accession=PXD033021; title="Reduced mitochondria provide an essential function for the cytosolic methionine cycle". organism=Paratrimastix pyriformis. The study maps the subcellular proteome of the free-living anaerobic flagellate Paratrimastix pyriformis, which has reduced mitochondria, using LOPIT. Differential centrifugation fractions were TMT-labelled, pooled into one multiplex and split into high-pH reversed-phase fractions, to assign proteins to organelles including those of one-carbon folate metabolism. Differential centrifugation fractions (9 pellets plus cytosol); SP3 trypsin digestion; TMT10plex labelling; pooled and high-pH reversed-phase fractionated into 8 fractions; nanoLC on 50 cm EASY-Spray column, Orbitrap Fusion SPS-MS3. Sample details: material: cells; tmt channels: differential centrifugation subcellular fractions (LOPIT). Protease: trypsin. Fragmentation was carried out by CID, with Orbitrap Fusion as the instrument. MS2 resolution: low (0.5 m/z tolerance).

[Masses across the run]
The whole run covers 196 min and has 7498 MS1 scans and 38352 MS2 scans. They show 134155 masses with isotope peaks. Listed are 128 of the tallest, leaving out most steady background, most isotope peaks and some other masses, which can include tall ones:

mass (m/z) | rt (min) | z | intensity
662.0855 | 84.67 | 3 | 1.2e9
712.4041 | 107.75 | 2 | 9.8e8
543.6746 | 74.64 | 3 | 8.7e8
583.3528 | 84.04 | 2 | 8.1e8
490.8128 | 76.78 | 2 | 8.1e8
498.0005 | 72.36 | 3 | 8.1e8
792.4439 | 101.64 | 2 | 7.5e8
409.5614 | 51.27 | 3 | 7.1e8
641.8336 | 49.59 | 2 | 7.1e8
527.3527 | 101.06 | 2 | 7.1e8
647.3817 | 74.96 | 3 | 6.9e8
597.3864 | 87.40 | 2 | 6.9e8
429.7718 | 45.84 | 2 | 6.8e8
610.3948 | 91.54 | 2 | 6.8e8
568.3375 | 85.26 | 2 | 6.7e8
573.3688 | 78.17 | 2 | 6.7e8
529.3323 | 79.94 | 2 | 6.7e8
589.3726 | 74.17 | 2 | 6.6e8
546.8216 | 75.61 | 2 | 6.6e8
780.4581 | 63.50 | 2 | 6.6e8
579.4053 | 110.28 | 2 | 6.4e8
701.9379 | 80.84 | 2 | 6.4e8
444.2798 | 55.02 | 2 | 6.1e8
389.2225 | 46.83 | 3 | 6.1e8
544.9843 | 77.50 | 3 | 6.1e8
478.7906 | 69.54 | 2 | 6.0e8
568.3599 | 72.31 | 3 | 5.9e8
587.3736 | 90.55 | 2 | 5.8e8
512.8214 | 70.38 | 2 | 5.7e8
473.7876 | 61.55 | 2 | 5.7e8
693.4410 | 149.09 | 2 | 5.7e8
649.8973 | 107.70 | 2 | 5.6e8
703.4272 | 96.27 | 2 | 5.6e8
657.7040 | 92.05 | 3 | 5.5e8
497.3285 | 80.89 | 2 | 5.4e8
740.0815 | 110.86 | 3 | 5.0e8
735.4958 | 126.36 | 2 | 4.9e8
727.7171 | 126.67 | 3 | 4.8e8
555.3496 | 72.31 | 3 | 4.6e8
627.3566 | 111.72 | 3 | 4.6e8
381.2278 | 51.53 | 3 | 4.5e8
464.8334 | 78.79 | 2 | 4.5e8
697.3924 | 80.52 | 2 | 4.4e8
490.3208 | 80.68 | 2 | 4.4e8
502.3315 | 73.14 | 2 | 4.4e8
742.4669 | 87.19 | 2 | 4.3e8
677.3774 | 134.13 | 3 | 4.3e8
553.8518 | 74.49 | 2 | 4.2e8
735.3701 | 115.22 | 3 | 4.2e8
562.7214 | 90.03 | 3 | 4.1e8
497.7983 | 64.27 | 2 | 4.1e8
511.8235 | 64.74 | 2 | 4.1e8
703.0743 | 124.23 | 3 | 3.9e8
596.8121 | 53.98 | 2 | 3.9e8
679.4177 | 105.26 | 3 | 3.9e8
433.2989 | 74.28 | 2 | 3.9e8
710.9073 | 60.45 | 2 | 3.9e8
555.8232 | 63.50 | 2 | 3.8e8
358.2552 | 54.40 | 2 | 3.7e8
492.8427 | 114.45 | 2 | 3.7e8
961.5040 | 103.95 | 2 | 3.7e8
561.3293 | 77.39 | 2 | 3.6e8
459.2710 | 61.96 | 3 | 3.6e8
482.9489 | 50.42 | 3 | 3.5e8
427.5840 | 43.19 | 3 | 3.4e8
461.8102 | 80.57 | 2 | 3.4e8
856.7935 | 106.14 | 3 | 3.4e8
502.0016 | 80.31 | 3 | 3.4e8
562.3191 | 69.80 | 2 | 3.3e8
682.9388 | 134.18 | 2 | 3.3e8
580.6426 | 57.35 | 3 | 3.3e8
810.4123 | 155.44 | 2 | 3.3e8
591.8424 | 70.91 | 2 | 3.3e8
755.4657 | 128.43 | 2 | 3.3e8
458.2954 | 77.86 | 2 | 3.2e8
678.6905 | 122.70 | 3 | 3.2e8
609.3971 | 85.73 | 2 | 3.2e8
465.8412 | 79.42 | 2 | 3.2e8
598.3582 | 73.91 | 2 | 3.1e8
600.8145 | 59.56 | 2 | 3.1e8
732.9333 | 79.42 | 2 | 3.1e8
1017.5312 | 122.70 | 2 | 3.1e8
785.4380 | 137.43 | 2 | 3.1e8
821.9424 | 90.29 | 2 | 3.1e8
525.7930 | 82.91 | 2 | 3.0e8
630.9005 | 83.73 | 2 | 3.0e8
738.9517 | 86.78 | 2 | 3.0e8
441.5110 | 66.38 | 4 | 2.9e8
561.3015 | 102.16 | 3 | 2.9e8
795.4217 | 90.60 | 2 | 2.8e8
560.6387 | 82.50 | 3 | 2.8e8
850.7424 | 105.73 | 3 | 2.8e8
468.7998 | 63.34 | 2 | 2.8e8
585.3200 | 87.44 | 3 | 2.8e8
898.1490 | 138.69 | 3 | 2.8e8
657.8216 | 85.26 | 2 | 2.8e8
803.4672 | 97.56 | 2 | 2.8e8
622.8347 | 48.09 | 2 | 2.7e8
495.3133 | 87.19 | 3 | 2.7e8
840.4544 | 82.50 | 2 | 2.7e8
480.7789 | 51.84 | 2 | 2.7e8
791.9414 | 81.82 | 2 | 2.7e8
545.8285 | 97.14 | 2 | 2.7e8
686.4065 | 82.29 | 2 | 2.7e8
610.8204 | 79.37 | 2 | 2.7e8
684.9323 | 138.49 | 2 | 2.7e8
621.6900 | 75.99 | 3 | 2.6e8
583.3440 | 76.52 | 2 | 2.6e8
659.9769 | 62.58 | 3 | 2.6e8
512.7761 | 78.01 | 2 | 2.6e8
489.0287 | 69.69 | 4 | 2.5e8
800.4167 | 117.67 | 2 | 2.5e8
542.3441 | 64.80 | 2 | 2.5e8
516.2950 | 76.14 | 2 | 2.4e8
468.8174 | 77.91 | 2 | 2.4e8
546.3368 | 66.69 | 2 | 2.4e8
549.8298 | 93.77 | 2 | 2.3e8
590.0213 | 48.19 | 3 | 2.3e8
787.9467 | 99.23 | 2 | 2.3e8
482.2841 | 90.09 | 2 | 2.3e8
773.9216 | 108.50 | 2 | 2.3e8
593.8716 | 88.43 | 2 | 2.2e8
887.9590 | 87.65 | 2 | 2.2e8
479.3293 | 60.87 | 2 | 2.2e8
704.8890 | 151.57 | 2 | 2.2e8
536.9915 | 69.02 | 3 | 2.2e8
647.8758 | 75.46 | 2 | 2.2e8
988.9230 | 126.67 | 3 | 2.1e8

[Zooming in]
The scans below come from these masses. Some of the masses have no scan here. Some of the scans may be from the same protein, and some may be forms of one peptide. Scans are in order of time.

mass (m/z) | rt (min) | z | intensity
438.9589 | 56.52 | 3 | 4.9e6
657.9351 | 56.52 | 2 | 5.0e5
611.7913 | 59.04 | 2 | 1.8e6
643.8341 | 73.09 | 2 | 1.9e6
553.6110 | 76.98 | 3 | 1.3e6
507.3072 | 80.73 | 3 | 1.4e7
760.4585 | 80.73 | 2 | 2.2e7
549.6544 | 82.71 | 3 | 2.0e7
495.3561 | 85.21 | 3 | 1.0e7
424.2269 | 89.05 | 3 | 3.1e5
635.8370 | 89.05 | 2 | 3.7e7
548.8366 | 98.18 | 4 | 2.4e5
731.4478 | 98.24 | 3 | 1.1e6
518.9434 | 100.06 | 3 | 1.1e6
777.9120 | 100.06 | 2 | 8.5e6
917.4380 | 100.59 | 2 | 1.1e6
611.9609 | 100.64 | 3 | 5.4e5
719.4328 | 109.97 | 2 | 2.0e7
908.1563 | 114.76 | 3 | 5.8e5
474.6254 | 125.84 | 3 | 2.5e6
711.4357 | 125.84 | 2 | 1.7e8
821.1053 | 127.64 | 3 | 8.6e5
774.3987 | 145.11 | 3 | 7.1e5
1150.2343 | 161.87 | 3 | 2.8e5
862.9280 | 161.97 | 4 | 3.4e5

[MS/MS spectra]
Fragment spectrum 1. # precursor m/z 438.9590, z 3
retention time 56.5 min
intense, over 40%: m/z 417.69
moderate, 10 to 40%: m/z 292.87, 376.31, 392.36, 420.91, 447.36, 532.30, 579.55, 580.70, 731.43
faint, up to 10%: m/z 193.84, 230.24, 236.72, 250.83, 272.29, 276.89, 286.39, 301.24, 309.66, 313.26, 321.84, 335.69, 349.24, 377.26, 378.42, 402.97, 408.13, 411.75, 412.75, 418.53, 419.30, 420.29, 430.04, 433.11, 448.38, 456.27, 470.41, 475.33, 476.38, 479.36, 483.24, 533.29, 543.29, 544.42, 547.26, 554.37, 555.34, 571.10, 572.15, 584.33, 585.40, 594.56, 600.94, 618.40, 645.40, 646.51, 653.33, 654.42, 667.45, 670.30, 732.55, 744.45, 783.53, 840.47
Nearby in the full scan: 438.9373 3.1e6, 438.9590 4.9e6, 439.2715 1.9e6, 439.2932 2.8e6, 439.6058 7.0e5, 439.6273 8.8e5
Fragment matches: y1 = 376.31; y2 = 475.33; y3 = 532.30; y4 = 645.40; b4 = 670.30; b4(2+) = 335.69; b5(2+) = 392.36; b6(2+) = 420.91; b7(2+) = 470.41; b3-17 = 554.37; a3 = 543.29; precursor-18(3+) = 433.11; y1 iso1 = 377.26; y2 iso1 = 476.38; y3 iso1 = 533.29; b3-17 iso1 = 555.34; y4 iso1 = 646.51
Candidates, best first:
1. [TMT6plex]-RNAVLGVK[TMT6plex] (prob. 99%)

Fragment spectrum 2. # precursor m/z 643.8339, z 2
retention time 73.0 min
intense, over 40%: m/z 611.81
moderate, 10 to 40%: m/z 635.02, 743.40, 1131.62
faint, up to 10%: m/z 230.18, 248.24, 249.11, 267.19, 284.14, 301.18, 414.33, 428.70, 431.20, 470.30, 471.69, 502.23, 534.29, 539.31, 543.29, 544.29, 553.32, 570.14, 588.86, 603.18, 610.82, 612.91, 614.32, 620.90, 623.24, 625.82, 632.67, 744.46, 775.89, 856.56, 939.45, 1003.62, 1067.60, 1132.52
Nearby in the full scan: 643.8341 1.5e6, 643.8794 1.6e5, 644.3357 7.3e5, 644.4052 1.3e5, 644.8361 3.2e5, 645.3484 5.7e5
Fragment matches: y2 = 284.14; y3 = 431.20; y4 = 544.29; b3 = 543.29; b5 = 743.40; b6 = 856.56; b7 = 1003.62; b8 = 1131.62; y2-17 = 267.19; precursor-18(2+) = 635.02; b8 iso1 = 1132.52
Candidates, best first:
1. [TMT6plex]-ALEAEIM[Oxidation]QH (prob. 99%)

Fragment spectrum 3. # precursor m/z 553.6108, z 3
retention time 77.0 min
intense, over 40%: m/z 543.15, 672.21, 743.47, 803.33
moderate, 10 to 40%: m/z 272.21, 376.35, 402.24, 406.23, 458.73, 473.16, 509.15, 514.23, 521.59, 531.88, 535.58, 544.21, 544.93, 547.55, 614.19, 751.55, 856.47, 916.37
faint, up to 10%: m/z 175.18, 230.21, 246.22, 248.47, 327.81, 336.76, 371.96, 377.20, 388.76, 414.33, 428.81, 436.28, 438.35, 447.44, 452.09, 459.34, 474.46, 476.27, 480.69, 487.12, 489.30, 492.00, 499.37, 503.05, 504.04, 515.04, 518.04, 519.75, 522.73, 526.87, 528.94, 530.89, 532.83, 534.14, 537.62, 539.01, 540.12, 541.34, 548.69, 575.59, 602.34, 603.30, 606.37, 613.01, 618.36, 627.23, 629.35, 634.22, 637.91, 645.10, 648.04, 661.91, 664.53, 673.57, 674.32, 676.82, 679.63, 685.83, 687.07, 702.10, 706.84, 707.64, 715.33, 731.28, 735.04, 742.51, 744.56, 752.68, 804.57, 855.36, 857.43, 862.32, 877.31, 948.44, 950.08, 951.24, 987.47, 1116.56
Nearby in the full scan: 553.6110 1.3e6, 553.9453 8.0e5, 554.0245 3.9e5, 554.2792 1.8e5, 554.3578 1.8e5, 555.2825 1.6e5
Relative to scan 2, this peptide measures about 372.16 Da heavier. Shared peaks include scan 2's b5 and b6. Shifted by that mass: scan 2's y3 to 803.33 (y6 here), y4 to 916.37 (y7 here).
Fragment matches: y1 = 175.18; y2 = 246.22; y3 = 406.23; y4 = 543.15; y5 = 672.21; y6 = 803.33; y6(2+) = 402.24; y7 = 916.37; y7(2+) = 458.73; b2 = 414.33; b5 = 743.47; b6 = 856.47; b7 = 987.47; b9(2+) = 627.23; y8-18(2+) = 514.23; y4(2+) or b3(2+) = 272.21; b4 or y10-18(2+) = 614.19; precursor-18(3+) = 547.55; y4 iso1 = 544.21; b5 iso1 = 744.56; b6 iso1 = 857.43
Candidates, best first:
1. [TMT6plex]-ALEAEIMQ[Deamidated]HC[Carbamidomethyl]AR (prob. 85%)

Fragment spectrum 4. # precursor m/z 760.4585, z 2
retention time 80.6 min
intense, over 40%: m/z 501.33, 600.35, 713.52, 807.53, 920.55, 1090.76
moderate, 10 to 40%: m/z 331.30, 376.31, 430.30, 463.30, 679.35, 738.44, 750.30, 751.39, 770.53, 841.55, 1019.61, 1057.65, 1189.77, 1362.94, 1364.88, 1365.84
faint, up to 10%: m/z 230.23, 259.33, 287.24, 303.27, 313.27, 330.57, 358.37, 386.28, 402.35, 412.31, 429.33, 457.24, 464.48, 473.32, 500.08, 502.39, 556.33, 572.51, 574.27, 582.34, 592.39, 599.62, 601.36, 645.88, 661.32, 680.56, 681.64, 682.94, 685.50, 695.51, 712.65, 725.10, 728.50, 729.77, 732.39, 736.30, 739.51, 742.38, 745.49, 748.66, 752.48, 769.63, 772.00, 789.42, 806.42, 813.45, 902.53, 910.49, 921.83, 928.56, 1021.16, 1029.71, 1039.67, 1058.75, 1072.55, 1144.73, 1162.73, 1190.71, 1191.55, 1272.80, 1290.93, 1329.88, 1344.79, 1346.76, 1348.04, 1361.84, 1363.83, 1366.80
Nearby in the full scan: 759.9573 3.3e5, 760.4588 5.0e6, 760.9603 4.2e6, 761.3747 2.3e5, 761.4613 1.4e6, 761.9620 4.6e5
Fragment matches: y1 = 376.31; y2 = 463.30; y3 = 592.39; y4 = 679.35; y5 = 750.30; y6 = 807.53; y7 = 920.55; y8 = 1019.61; y9 = 1090.76; y10 = 1189.77; b1 = 331.30; b2 = 430.30; b3 = 501.33; b4 = 600.35; b5 = 713.52; b6 = 770.53; b7 = 841.55; b8 = 928.56; b9 = 1057.65; b10 = 1144.73; y3-18 = 574.27; y7-18 = 902.53; b2-18 = 412.31; b9-18 = 1039.67; a1 = 303.27; a2 = 402.35; a3 = 473.32; a4 = 572.51; a5 = 685.50; precursor-18(2+) = 751.39; y2 iso1 = 464.48; b3 iso1 = 502.39; b4 iso1 = 601.36; b9 iso1 = 1058.75; y10 iso1 = 1190.71
Candidates, best first:
1. [TMT6plex]-TVAVIGASESK[TMT6plex] (prob. 99%)

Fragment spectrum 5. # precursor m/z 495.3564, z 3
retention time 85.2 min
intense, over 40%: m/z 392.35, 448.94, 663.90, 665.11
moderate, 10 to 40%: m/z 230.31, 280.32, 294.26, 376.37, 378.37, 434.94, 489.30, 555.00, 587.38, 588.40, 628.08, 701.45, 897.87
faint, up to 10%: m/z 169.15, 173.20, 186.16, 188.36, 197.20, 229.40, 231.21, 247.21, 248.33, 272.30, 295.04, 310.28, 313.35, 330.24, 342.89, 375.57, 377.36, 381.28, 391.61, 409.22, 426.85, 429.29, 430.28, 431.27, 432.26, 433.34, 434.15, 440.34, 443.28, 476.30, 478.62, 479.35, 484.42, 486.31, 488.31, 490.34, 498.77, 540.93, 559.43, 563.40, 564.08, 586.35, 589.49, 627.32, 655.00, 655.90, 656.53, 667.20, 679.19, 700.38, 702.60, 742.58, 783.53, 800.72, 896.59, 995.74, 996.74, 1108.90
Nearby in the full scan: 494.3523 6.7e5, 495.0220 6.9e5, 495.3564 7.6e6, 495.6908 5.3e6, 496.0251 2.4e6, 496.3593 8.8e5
Fragment matches: y1 = 376.37; y2 = 489.30; y3 = 588.40; y4 = 701.45; b1 = 587.38; b1(2+) = 294.26; b3(2+) = 392.35; b4 = 896.59; b4(2+) = 448.94; b6(2+) = 555.00; a1 = 559.43; y1 iso1 = 377.36; y2 iso1 = 490.34; y3 iso1 = 589.49; y4 iso1 = 702.60
Candidates, best first:
1. [TMT6plex]-K[TMT6plex]PVIVLK[TMT6plex] (prob. 99%)

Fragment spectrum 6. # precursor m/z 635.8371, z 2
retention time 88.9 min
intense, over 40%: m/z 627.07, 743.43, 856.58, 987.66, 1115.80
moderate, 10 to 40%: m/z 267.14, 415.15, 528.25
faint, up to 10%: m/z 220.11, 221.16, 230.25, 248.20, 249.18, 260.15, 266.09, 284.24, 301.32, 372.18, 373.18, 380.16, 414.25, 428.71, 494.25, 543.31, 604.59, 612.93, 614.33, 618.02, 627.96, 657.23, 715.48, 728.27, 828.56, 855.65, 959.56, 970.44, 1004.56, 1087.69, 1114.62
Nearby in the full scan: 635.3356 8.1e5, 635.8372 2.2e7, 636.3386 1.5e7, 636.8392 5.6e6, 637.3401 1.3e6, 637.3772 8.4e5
Against scan 2, the neutral mass is about 15.99 Da lighter. Recurring here: that scan's b3, b5, b6 and y2. Shifted by that mass: scan 2's b7 to 987.66, b8 to 1115.80, y3 to 415.15, y4 to 528.25.
Fragment matches: y2 = 284.24; y3 = 415.15; y4 = 528.25; y6 = 728.27; y8 = 970.44; b1 = 301.32; b2 = 414.25; b3 = 543.31; b4 = 614.33; b5 = 743.43; b6 = 856.58; b7 = 987.66; b8 = 1115.80; y2-18 = 266.09; y2-17 = 267.14; a6 = 828.56; a8 = 1087.69; precursor-18(2+) = 627.07
Candidates, best first:
1. [TMT6plex]-ALEAEIMQH (prob. 99%)

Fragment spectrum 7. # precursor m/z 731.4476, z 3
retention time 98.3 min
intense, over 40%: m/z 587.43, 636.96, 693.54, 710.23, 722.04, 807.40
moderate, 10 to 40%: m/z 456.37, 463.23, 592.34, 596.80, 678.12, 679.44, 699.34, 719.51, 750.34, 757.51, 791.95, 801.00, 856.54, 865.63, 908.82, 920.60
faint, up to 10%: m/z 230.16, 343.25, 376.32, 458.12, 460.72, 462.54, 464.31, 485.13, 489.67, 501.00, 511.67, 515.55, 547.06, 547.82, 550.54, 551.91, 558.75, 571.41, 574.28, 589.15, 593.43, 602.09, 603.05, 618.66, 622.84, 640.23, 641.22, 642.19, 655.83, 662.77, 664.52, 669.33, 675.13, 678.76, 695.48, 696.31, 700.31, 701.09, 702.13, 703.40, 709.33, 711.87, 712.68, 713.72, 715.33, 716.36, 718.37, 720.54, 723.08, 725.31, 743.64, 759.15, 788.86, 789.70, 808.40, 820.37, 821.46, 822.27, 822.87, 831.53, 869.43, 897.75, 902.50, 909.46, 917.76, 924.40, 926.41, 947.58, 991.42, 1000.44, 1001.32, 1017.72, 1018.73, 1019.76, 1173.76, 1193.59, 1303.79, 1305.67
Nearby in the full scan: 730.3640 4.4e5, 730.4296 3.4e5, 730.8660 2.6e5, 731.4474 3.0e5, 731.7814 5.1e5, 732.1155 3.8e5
Against scan 4, this peptide measures about 672.42 Da heavier. Shared peaks include that scan's y1, y2, y3, y4, y5, y6 and y7. Moved by the same mass: scan 4's b3 to 1173.76 (b7 here).
Fragment matches: y1 = 376.32; y2 = 463.23; y3 = 592.34; y4 = 679.44; y5 = 750.34; y6 = 807.40; y7 = 920.60; y7(2+) = 460.72; b3 = 831.53; b7 = 1173.76; b7(2+) = 587.43; b8(2+) = 636.96; b9(2+) = 693.54; b10(2+) = 722.04; b11(2+) = 757.51; b12(2+) = 801.00; b13(2+) = 865.63; y3-18 = 574.28; b12-18(2+) = 791.95; b13-18(2+) = 856.54; y14(2+) or b14(2+) = 908.82; y2 iso1 = 464.31; y3 iso1 = 593.43; y6 iso1 = 808.40
Candidates, best first:
1. [TMT6plex]-FK[TMT6plex]PATVAVIGASESK[TMT6plex] (prob. 99%)

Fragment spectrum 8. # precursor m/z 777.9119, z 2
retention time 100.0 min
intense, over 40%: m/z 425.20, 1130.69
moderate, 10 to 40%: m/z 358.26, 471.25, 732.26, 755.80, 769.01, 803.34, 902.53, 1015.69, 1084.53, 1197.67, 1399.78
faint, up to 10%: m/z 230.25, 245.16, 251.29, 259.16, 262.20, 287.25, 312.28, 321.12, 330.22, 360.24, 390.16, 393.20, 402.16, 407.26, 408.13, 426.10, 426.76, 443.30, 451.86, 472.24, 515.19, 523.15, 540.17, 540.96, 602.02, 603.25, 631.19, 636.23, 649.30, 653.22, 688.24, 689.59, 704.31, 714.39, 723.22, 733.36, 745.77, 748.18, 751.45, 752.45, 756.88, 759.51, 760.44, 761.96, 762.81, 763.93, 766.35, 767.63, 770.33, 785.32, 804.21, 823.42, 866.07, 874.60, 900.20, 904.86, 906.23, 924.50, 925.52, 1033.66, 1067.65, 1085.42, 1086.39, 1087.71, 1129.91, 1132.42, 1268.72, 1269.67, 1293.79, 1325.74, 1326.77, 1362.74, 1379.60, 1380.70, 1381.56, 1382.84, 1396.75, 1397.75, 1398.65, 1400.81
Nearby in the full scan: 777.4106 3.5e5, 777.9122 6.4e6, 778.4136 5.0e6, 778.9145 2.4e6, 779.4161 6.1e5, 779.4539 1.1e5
Fragment matches: y3 = 425.20; y4 = 540.17; y5 = 653.22; y6 = 752.45; y7 = 823.42; y8 = 924.50; y9 = 1084.53; y10 = 1197.67; y11 = 1268.72; b1 = 287.25; b2 = 358.26; b3 = 471.25; b4 = 631.19; b5 = 732.26; b6 = 803.34; b7 = 902.53; b8 = 1015.69; b9 = 1130.69; b10 = 1293.79; b11 = 1380.70; y3-18 = 407.26; y3-17 = 408.13; y4-17 = 523.15; y5-17 = 636.23; b5-18 = 714.39; a2 = 330.22; a3 = 443.30; a4 = 603.25; a5 = 704.31; a7 = 874.60; precursor-18(2+) = 769.01; y3 iso1 = 426.10; b3 iso1 = 472.24; b5 iso1 = 733.36; b6 iso1 = 804.21; y8 iso1 = 925.52; y9 iso1 = 1085.42; y11 iso1 = 1269.67; b11 iso1 = 1381.56
Candidates, best first:
1. [TMT6plex]-GALC[Carbamidomethyl]TAVLDYSR (prob. 99%)

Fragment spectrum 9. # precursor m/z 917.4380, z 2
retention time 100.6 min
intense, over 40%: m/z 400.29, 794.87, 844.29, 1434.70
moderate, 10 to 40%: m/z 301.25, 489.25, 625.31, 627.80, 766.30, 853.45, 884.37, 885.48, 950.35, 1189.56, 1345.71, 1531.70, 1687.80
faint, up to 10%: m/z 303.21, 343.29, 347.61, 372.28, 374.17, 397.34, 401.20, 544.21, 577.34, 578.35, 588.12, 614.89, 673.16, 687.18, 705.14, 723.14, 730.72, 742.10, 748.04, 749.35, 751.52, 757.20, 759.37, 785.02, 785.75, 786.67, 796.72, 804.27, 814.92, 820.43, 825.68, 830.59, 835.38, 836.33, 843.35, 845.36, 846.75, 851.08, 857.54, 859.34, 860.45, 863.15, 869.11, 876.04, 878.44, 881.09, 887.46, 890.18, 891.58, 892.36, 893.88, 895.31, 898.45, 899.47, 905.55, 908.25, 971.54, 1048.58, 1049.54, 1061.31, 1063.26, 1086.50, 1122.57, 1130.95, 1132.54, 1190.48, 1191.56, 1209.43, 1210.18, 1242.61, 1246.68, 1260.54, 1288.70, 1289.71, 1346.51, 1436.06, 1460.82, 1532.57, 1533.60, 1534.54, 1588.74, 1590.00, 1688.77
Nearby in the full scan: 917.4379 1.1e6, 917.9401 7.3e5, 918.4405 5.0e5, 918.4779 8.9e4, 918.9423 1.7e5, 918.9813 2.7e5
Fragment matches: y3 = 303.21; y4 = 374.17; y5 = 489.25; y6 = 588.12; y9 = 950.35; y10 = 1049.54; y11 = 1209.43; y13 = 1434.70; b1 = 301.25; b2 = 400.29; b4 = 625.31; b6 = 884.37; b7 = 971.54; b8 = 1086.50; b9 = 1246.68; b10 = 1345.71; b11 = 1460.82; b12 = 1531.70; b13 = 1588.74; b14 = 1687.80; y11-18 = 1191.56; a2 = 372.28; b2 iso1 = 401.20; b6 iso1 = 885.48; b10 iso1 = 1346.51; b12 iso1 = 1532.57; b14 iso1 = 1688.77
Candidates, best first:
1. [TMT6plex]-AVPQC[Carbamidomethyl]VSDC[Carbamidomethyl]VDAGVQ (prob. 99%)

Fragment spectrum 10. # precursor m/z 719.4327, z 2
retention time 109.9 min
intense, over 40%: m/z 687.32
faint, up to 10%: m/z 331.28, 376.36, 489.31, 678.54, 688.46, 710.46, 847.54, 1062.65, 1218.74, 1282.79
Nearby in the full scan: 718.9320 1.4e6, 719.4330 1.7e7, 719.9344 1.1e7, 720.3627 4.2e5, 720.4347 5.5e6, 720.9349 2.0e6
Fragment matches: y1 = 376.36; y5 = 847.54; b1 = 331.28; b7 = 1062.65; precursor-18(2+) = 710.46
Candidates, best first:
1. [TMT6plex]-TLM[Oxidation]MNLLK[TMT6plex] (prob. 80%)
2. [TMT6plex]-TLMM[Oxidation]NLLK[TMT6plex] (prob. 5%)

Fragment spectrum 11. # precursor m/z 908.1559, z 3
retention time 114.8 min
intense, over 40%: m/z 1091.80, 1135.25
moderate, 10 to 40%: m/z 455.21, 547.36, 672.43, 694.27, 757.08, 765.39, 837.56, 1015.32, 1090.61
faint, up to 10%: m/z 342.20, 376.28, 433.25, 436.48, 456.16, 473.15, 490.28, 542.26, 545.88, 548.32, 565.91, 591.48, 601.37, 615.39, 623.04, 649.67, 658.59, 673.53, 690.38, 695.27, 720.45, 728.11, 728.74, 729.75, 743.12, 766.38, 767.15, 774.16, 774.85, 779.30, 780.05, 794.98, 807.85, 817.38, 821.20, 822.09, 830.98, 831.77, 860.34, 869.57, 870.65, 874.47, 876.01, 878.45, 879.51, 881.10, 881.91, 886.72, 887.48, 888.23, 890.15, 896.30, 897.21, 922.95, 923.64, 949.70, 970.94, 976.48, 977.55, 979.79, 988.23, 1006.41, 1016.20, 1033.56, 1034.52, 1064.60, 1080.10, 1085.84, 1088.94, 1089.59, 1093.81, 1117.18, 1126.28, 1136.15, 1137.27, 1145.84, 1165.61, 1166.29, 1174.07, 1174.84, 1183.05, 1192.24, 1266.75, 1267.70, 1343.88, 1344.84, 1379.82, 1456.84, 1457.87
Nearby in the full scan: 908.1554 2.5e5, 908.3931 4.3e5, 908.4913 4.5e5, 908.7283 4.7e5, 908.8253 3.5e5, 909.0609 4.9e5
Fragment matches: y1 = 376.28; y2 = 433.25; y3 = 490.28; y4 = 547.36; y5 = 694.27; y6 = 765.39; y7 = 878.45; y9 = 1064.60; y10 = 1165.61; y12 = 1379.82; b7 = 976.48; b8 = 1033.56; b9 = 1090.61; b13 = 1456.84; b18(2+) = 979.79; b19(2+) = 1015.32; b12(2+) or b4-18 = 672.43; b4 or y12(2+) = 690.38; b6-18 or b16(2+) = 887.48; y4 iso1 = 548.32; y6 iso1 = 766.38; y7 iso1 = 879.51; b13 iso1 = 1457.87
Candidates, best first:
1. [TMT6plex]-M[Oxidation]TIVTNAGGPGVLTTDALAM[Oxidation]GGGK[TMT6plex] (prob. 99%)

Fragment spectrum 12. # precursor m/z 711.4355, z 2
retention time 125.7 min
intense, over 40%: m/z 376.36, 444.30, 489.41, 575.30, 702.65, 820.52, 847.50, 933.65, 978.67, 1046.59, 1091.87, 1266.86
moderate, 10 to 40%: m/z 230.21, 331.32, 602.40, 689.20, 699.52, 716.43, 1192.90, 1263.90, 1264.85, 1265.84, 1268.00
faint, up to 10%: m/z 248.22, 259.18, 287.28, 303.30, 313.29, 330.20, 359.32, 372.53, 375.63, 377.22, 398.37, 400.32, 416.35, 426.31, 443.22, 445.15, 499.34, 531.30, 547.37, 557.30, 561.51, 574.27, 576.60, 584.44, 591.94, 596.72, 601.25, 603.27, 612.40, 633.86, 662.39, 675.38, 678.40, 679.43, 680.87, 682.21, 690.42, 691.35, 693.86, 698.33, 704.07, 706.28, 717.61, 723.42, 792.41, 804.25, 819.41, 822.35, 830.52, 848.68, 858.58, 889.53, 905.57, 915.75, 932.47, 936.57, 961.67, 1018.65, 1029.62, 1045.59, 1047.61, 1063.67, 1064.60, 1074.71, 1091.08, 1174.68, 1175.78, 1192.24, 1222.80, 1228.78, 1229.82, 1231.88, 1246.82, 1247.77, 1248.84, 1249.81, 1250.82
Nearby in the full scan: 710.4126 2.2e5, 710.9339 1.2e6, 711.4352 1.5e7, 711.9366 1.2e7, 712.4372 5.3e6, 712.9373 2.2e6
Fragment matches: y1 = 376.36; y2 = 489.41; y3 = 602.40; y4 = 716.43; y5 = 847.50; y6 = 978.67; y7 = 1091.87; b1 = 331.32; b2 = 444.30; b3 = 575.30; b5 = 820.52; b6 = 933.65; b7 = 1046.59; y1-17 = 359.32; y4-17 = 699.52; b2-18 = 426.31; a1 = 303.30; a2 = 416.35; a3 = 547.37; a4 = 678.40; a5 = 792.41; a6 = 905.57; a7 = 1018.65; precursor-18(2+) = 702.65; y1 iso1 = 377.22; b2 iso1 = 445.15; y3 iso1 = 603.27; y4 iso1 = 717.61; y5 iso1 = 848.68; b7 iso1 = 1047.61
Candidates, best first:
1. [TMT6plex]-TLMMNLLK[TMT6plex] (prob. 99%)

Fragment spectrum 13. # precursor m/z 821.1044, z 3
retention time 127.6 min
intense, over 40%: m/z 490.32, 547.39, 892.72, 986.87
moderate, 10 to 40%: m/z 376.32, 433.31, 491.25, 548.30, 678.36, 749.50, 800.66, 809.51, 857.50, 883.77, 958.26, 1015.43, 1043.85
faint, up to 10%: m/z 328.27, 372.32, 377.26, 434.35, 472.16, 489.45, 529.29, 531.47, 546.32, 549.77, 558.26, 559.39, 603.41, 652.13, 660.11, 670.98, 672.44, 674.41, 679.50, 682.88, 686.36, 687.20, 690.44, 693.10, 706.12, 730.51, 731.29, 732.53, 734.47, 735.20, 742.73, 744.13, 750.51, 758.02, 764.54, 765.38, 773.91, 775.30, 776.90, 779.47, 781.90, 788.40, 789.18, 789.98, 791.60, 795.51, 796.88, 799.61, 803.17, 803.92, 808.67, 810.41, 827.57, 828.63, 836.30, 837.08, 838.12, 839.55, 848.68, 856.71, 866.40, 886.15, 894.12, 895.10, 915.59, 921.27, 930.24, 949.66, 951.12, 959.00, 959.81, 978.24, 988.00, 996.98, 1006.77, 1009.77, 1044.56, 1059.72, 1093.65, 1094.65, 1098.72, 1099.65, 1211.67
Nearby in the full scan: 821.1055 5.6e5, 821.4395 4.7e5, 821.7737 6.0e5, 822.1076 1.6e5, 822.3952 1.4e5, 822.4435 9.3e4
Against scan 11, the neutral mass is about 261.15 Da lighter. Shared peaks include scan 11's y1, y2, y3 and y4.
Fragment matches: y1 = 376.32; y2 = 433.31; y3 = 490.32; y4 = 547.39; y5 = 678.36; y6 = 749.50; y17(2+) = 866.40; b5 = 546.32; b8 = 788.40; b13 = 1211.67; b19(2+) = 892.72; b20(2+) = 958.26; b21(2+) = 986.87; b22(2+) = 1015.43; b23(2+) = 1043.85; b19-18(2+) = 883.77; b17(2+) or y15-17(2+) = 800.66; y1 iso1 = 377.26; y2 iso1 = 434.35; y3 iso1 = 491.25; y4 iso1 = 548.30; y5 iso1 = 679.50; y6 iso1 = 750.51
Candidates, best first:
1. MTIVTNAGGPGVLTTDALAMGGGK[TMT6plex] (prob. 99%)

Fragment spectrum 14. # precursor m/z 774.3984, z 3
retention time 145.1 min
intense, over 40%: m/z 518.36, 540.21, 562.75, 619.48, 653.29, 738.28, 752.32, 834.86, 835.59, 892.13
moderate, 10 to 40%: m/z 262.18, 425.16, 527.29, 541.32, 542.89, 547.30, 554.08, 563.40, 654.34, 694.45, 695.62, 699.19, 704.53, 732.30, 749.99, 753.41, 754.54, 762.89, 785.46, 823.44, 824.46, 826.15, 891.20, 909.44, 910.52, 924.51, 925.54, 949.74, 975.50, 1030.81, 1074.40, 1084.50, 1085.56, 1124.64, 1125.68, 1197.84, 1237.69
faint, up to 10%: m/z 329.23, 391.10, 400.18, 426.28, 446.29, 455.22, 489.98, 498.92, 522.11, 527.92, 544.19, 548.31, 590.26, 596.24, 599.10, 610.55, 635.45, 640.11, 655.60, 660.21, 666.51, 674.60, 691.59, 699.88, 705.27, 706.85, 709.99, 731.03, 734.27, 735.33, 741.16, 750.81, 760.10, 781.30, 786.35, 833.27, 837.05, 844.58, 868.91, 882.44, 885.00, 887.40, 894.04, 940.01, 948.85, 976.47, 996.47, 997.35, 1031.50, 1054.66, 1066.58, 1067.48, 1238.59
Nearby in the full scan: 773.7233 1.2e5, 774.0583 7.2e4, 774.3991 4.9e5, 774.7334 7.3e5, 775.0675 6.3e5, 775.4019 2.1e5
Compared with scan 8, this peptide measures about 766.36 Da heavier. Shared peaks include that scan's y3, y4, y5, y6, y7, y8 and y9. Moved by the same mass: scan 8's b2 to 1124.64 (b9 here), b3 to 1237.69 (b10 here).
Fragment matches: y2 = 262.18; y3 = 425.16; y4 = 540.21; y5 = 653.29; y6 = 752.32; y7 = 823.44; y8 = 924.51; y9 = 1084.50; y9(2+) = 542.89; y13(2+) = 706.85; b1 = 329.23; b2 = 400.18; b3 = 547.30; b4 = 694.45; b6 = 909.44; b7 = 996.47; b7(2+) = 498.92; b8(2+) = 527.29; b9 = 1124.64; b9(2+) = 562.75; b10 = 1237.69; b10(2+) = 619.48; b12(2+) = 749.99; b13(2+) = 785.46; b14(2+) = 834.86; b17(2+) = 1030.81; b14-18(2+) = 826.15; b16-18(2+) = 940.01; y3 iso1 = 426.28; y4 iso1 = 541.32; b3 iso1 = 548.31; y5 iso1 = 654.34; y6 iso1 = 753.41; y7 iso1 = 824.46; y8 iso1 = 925.54; y9 iso1 = 1085.56; b9 iso1 = 1125.68; b10 iso1 = 1238.59
Candidates, best first:
1. [TMT6plex]-VAFFSQSGALC[Carbamidomethyl]TAVLDYSR (prob. 99%)

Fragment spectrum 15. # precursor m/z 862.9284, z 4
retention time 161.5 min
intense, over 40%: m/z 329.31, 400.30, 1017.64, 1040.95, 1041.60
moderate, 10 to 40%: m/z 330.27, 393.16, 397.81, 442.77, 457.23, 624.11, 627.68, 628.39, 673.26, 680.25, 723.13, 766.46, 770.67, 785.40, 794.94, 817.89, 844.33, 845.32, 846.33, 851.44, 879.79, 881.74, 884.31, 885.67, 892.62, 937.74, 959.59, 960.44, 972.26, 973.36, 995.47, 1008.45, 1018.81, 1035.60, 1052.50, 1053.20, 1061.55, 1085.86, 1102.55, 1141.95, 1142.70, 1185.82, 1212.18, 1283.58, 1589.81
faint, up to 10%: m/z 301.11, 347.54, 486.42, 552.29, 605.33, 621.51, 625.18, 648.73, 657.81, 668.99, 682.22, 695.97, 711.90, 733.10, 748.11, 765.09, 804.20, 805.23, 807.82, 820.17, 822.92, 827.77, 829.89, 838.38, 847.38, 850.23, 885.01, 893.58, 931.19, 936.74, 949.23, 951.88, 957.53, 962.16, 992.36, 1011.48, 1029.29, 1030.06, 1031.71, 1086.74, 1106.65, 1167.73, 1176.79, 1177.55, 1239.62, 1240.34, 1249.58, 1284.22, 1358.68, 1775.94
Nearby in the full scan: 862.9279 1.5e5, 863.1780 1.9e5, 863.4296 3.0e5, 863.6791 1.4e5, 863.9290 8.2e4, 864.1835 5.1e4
Fragment matches: y3 = 329.31; y5 = 457.23; y10 = 1008.45; y17(2+) = 817.89; y18(2+) = 881.74; y19(2+) = 931.19; y20(2+) = 959.59; y21(2+) = 995.47; y22(2+) = 1052.50; y23(2+) = 1102.55; y25(2+) = 1239.62; y26(2+) = 1283.58; b1 = 301.11; b5 = 785.40; b6(2+) = 442.77; b12(2+) = 766.46; b18(2+) = 1029.29; b19(2+) = 1085.86; b21(2+) = 1185.82; b23(2+) = 1249.58; b25(2+) = 1358.68; y11-18 = 1061.55; b21-18(2+) = 1176.79; b22-18(2+) = 1212.18; b2 or y4 = 400.30
Candidates, best first:
1. [TMT6plex]-AVPQC[Carbamidomethyl]VSDC[Carbamidomethyl]VDAGVQGAIILSAGFAEM[Oxidation]GAPGR (prob. 99%)

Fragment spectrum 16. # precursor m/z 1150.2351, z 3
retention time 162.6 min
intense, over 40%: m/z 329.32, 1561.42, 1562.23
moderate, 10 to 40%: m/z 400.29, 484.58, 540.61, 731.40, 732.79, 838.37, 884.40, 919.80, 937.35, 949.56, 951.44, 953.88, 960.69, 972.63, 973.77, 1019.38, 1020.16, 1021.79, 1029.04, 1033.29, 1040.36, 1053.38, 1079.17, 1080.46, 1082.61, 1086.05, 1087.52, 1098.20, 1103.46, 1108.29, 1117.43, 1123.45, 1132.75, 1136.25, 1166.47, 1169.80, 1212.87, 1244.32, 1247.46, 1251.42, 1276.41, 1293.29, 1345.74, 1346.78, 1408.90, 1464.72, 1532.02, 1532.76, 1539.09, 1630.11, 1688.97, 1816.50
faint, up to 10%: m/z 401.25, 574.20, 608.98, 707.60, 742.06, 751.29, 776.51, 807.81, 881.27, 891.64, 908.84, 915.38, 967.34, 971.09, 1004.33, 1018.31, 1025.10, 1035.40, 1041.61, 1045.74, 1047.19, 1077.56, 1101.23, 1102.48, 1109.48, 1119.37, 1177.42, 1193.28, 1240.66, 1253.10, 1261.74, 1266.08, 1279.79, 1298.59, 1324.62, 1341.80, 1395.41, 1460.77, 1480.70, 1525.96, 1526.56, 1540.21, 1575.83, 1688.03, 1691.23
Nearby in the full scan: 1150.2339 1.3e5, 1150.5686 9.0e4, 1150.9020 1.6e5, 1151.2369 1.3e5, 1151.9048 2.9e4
The same neutral mass as scan 15, in a different charge state. Recurring here: that scan's b18(2+), y3, y18(2+) and y23(2+).
Fragment matches: y3 = 329.32; y9 = 951.44; y12 = 1166.47; y13 = 1279.79; y18(2+) = 881.27; y23(2+) = 1102.48; b6 = 884.40; b10 = 1345.74; b11 = 1460.77; b16(2+) = 937.35; b17(2+) = 972.63; b18(2+) = 1029.04; b18-18(2+) = 1020.16; b23-18(2+) = 1240.66; b2 or y4 = 400.29
Candidates, best first:
1. [TMT6plex]-AVPQC[Carbamidomethyl]VSDC[Carbamidomethyl]VDAGVQGAIILSAGFAEM[Oxidation]GAPGR (prob. 90%)

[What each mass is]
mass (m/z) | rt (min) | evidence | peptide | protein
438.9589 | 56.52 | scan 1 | [TMT6plex]-RNAVLGVK[TMT6plex] | Acetyl-CoA synthetase (A0ABQ8UX06)
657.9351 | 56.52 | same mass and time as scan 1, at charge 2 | [TMT6plex]-RNAVLGVK[TMT6plex] | Acetyl-CoA synthetase (A0ABQ8UX06)
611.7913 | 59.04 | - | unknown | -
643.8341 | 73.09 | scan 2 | [TMT6plex]-ALEAEIM[Oxidation]QH | Acetyl-CoA synthetase (A0ABQ8UX06)
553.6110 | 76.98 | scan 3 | [TMT6plex]-ALEAEIMQ[Deamidated]HC[Carbamidomethyl]AR | Acetyl-CoA synthetase (A0ABQ8UX06)
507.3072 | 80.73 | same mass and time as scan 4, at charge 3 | [TMT6plex]-TVAVIGASESK[TMT6plex] | Acetyl-CoA synthetase (A0ABQ8UX06)
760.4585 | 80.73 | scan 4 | [TMT6plex]-TVAVIGASESK[TMT6plex] | Acetyl-CoA synthetase (A0ABQ8UX06)
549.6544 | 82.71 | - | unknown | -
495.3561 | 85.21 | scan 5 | [TMT6plex]-K[TMT6plex]PVIVLK[TMT6plex] | Acetyl-CoA synthetase (A0ABQ8UX06)
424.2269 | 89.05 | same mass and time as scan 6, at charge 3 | [TMT6plex]-ALEAEIMQH | Acetyl-CoA synthetase (A0ABQ8UX06)
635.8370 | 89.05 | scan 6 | [TMT6plex]-ALEAEIMQH | Acetyl-CoA synthetase (A0ABQ8UX06)
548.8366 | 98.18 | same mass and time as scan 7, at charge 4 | [TMT6plex]-FK[TMT6plex]PATVAVIGASESK[TMT6plex] | Acetyl-CoA synthetase (A0ABQ8UX06)
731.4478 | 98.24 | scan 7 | [TMT6plex]-FK[TMT6plex]PATVAVIGASESK[TMT6plex] | Acetyl-CoA synthetase (A0ABQ8UX06)
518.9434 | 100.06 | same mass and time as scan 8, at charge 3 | [TMT6plex]-GALC[Carbamidomethyl]TAVLDYSR | Acetyl-CoA synthetase (A0ABQ8UX06)
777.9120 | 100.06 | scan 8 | [TMT6plex]-GALC[Carbamidomethyl]TAVLDYSR | Acetyl-CoA synthetase (A0ABQ8UX06)
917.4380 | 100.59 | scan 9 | [TMT6plex]-AVPQC[Carbamidomethyl]VSDC[Carbamidomethyl]VDAGVQ | Acetyl-CoA synthetase (A0ABQ8UX06)
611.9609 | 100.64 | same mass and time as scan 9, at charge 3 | [TMT6plex]-AVPQC[Carbamidomethyl]VSDC[Carbamidomethyl]VDAGVQ | Acetyl-CoA synthetase (A0ABQ8UX06)
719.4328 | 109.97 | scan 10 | [TMT6plex]-TLM[Oxidation]MNLLK[TMT6plex] (site uncertain) | Acetyl-CoA synthetase (A0ABQ8UX06)
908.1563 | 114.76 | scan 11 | [TMT6plex]-M[Oxidation]TIVTNAGGPGVLTTDALAM[Oxidation]GGGK[TMT6plex] | Acetyl-CoA synthetase (A0ABQ8UX06)
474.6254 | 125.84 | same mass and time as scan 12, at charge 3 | [TMT6plex]-TLMMNLLK[TMT6plex] | Acetyl-CoA synthetase (A0ABQ8UX06)
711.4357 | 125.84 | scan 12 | [TMT6plex]-TLMMNLLK[TMT6plex] | Acetyl-CoA synthetase (A0ABQ8UX06)
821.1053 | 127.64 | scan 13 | MTIVTNAGGPGVLTTDALAMGGGK[TMT6plex] | Acetyl-CoA synthetase (A0ABQ8UX06)
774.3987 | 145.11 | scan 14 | [TMT6plex]-VAFFSQSGALC[Carbamidomethyl]TAVLDYSR | Acetyl-CoA synthetase (A0ABQ8UX06)
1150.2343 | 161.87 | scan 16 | [TMT6plex]-AVPQC[Carbamidomethyl]VSDC[Carbamidomethyl]VDAGVQGAIILSAGFAEM[Oxidation]GAPGR | Acetyl-CoA synthetase (A0ABQ8UX06)
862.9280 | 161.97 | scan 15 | [TMT6plex]-AVPQC[Carbamidomethyl]VSDC[Carbamidomethyl]VDAGVQGAIILSAGFAEM[Oxidation]GAPGR | Acetyl-CoA synthetase (A0ABQ8UX06)

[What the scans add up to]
- Scans 1, 2, 3, 4, 5, 6, 7, 8, 9, 10, 11, 12, 13, 14, 15 and 16: 12 peptides of Acetyl-CoA synthetase (PAPYR_1269, A0ABQ8UX06). These scans cover residues 142-156, 161-168, 182-189, 212-255, 288-306, 366-372 and 433-456 of its 862 residues.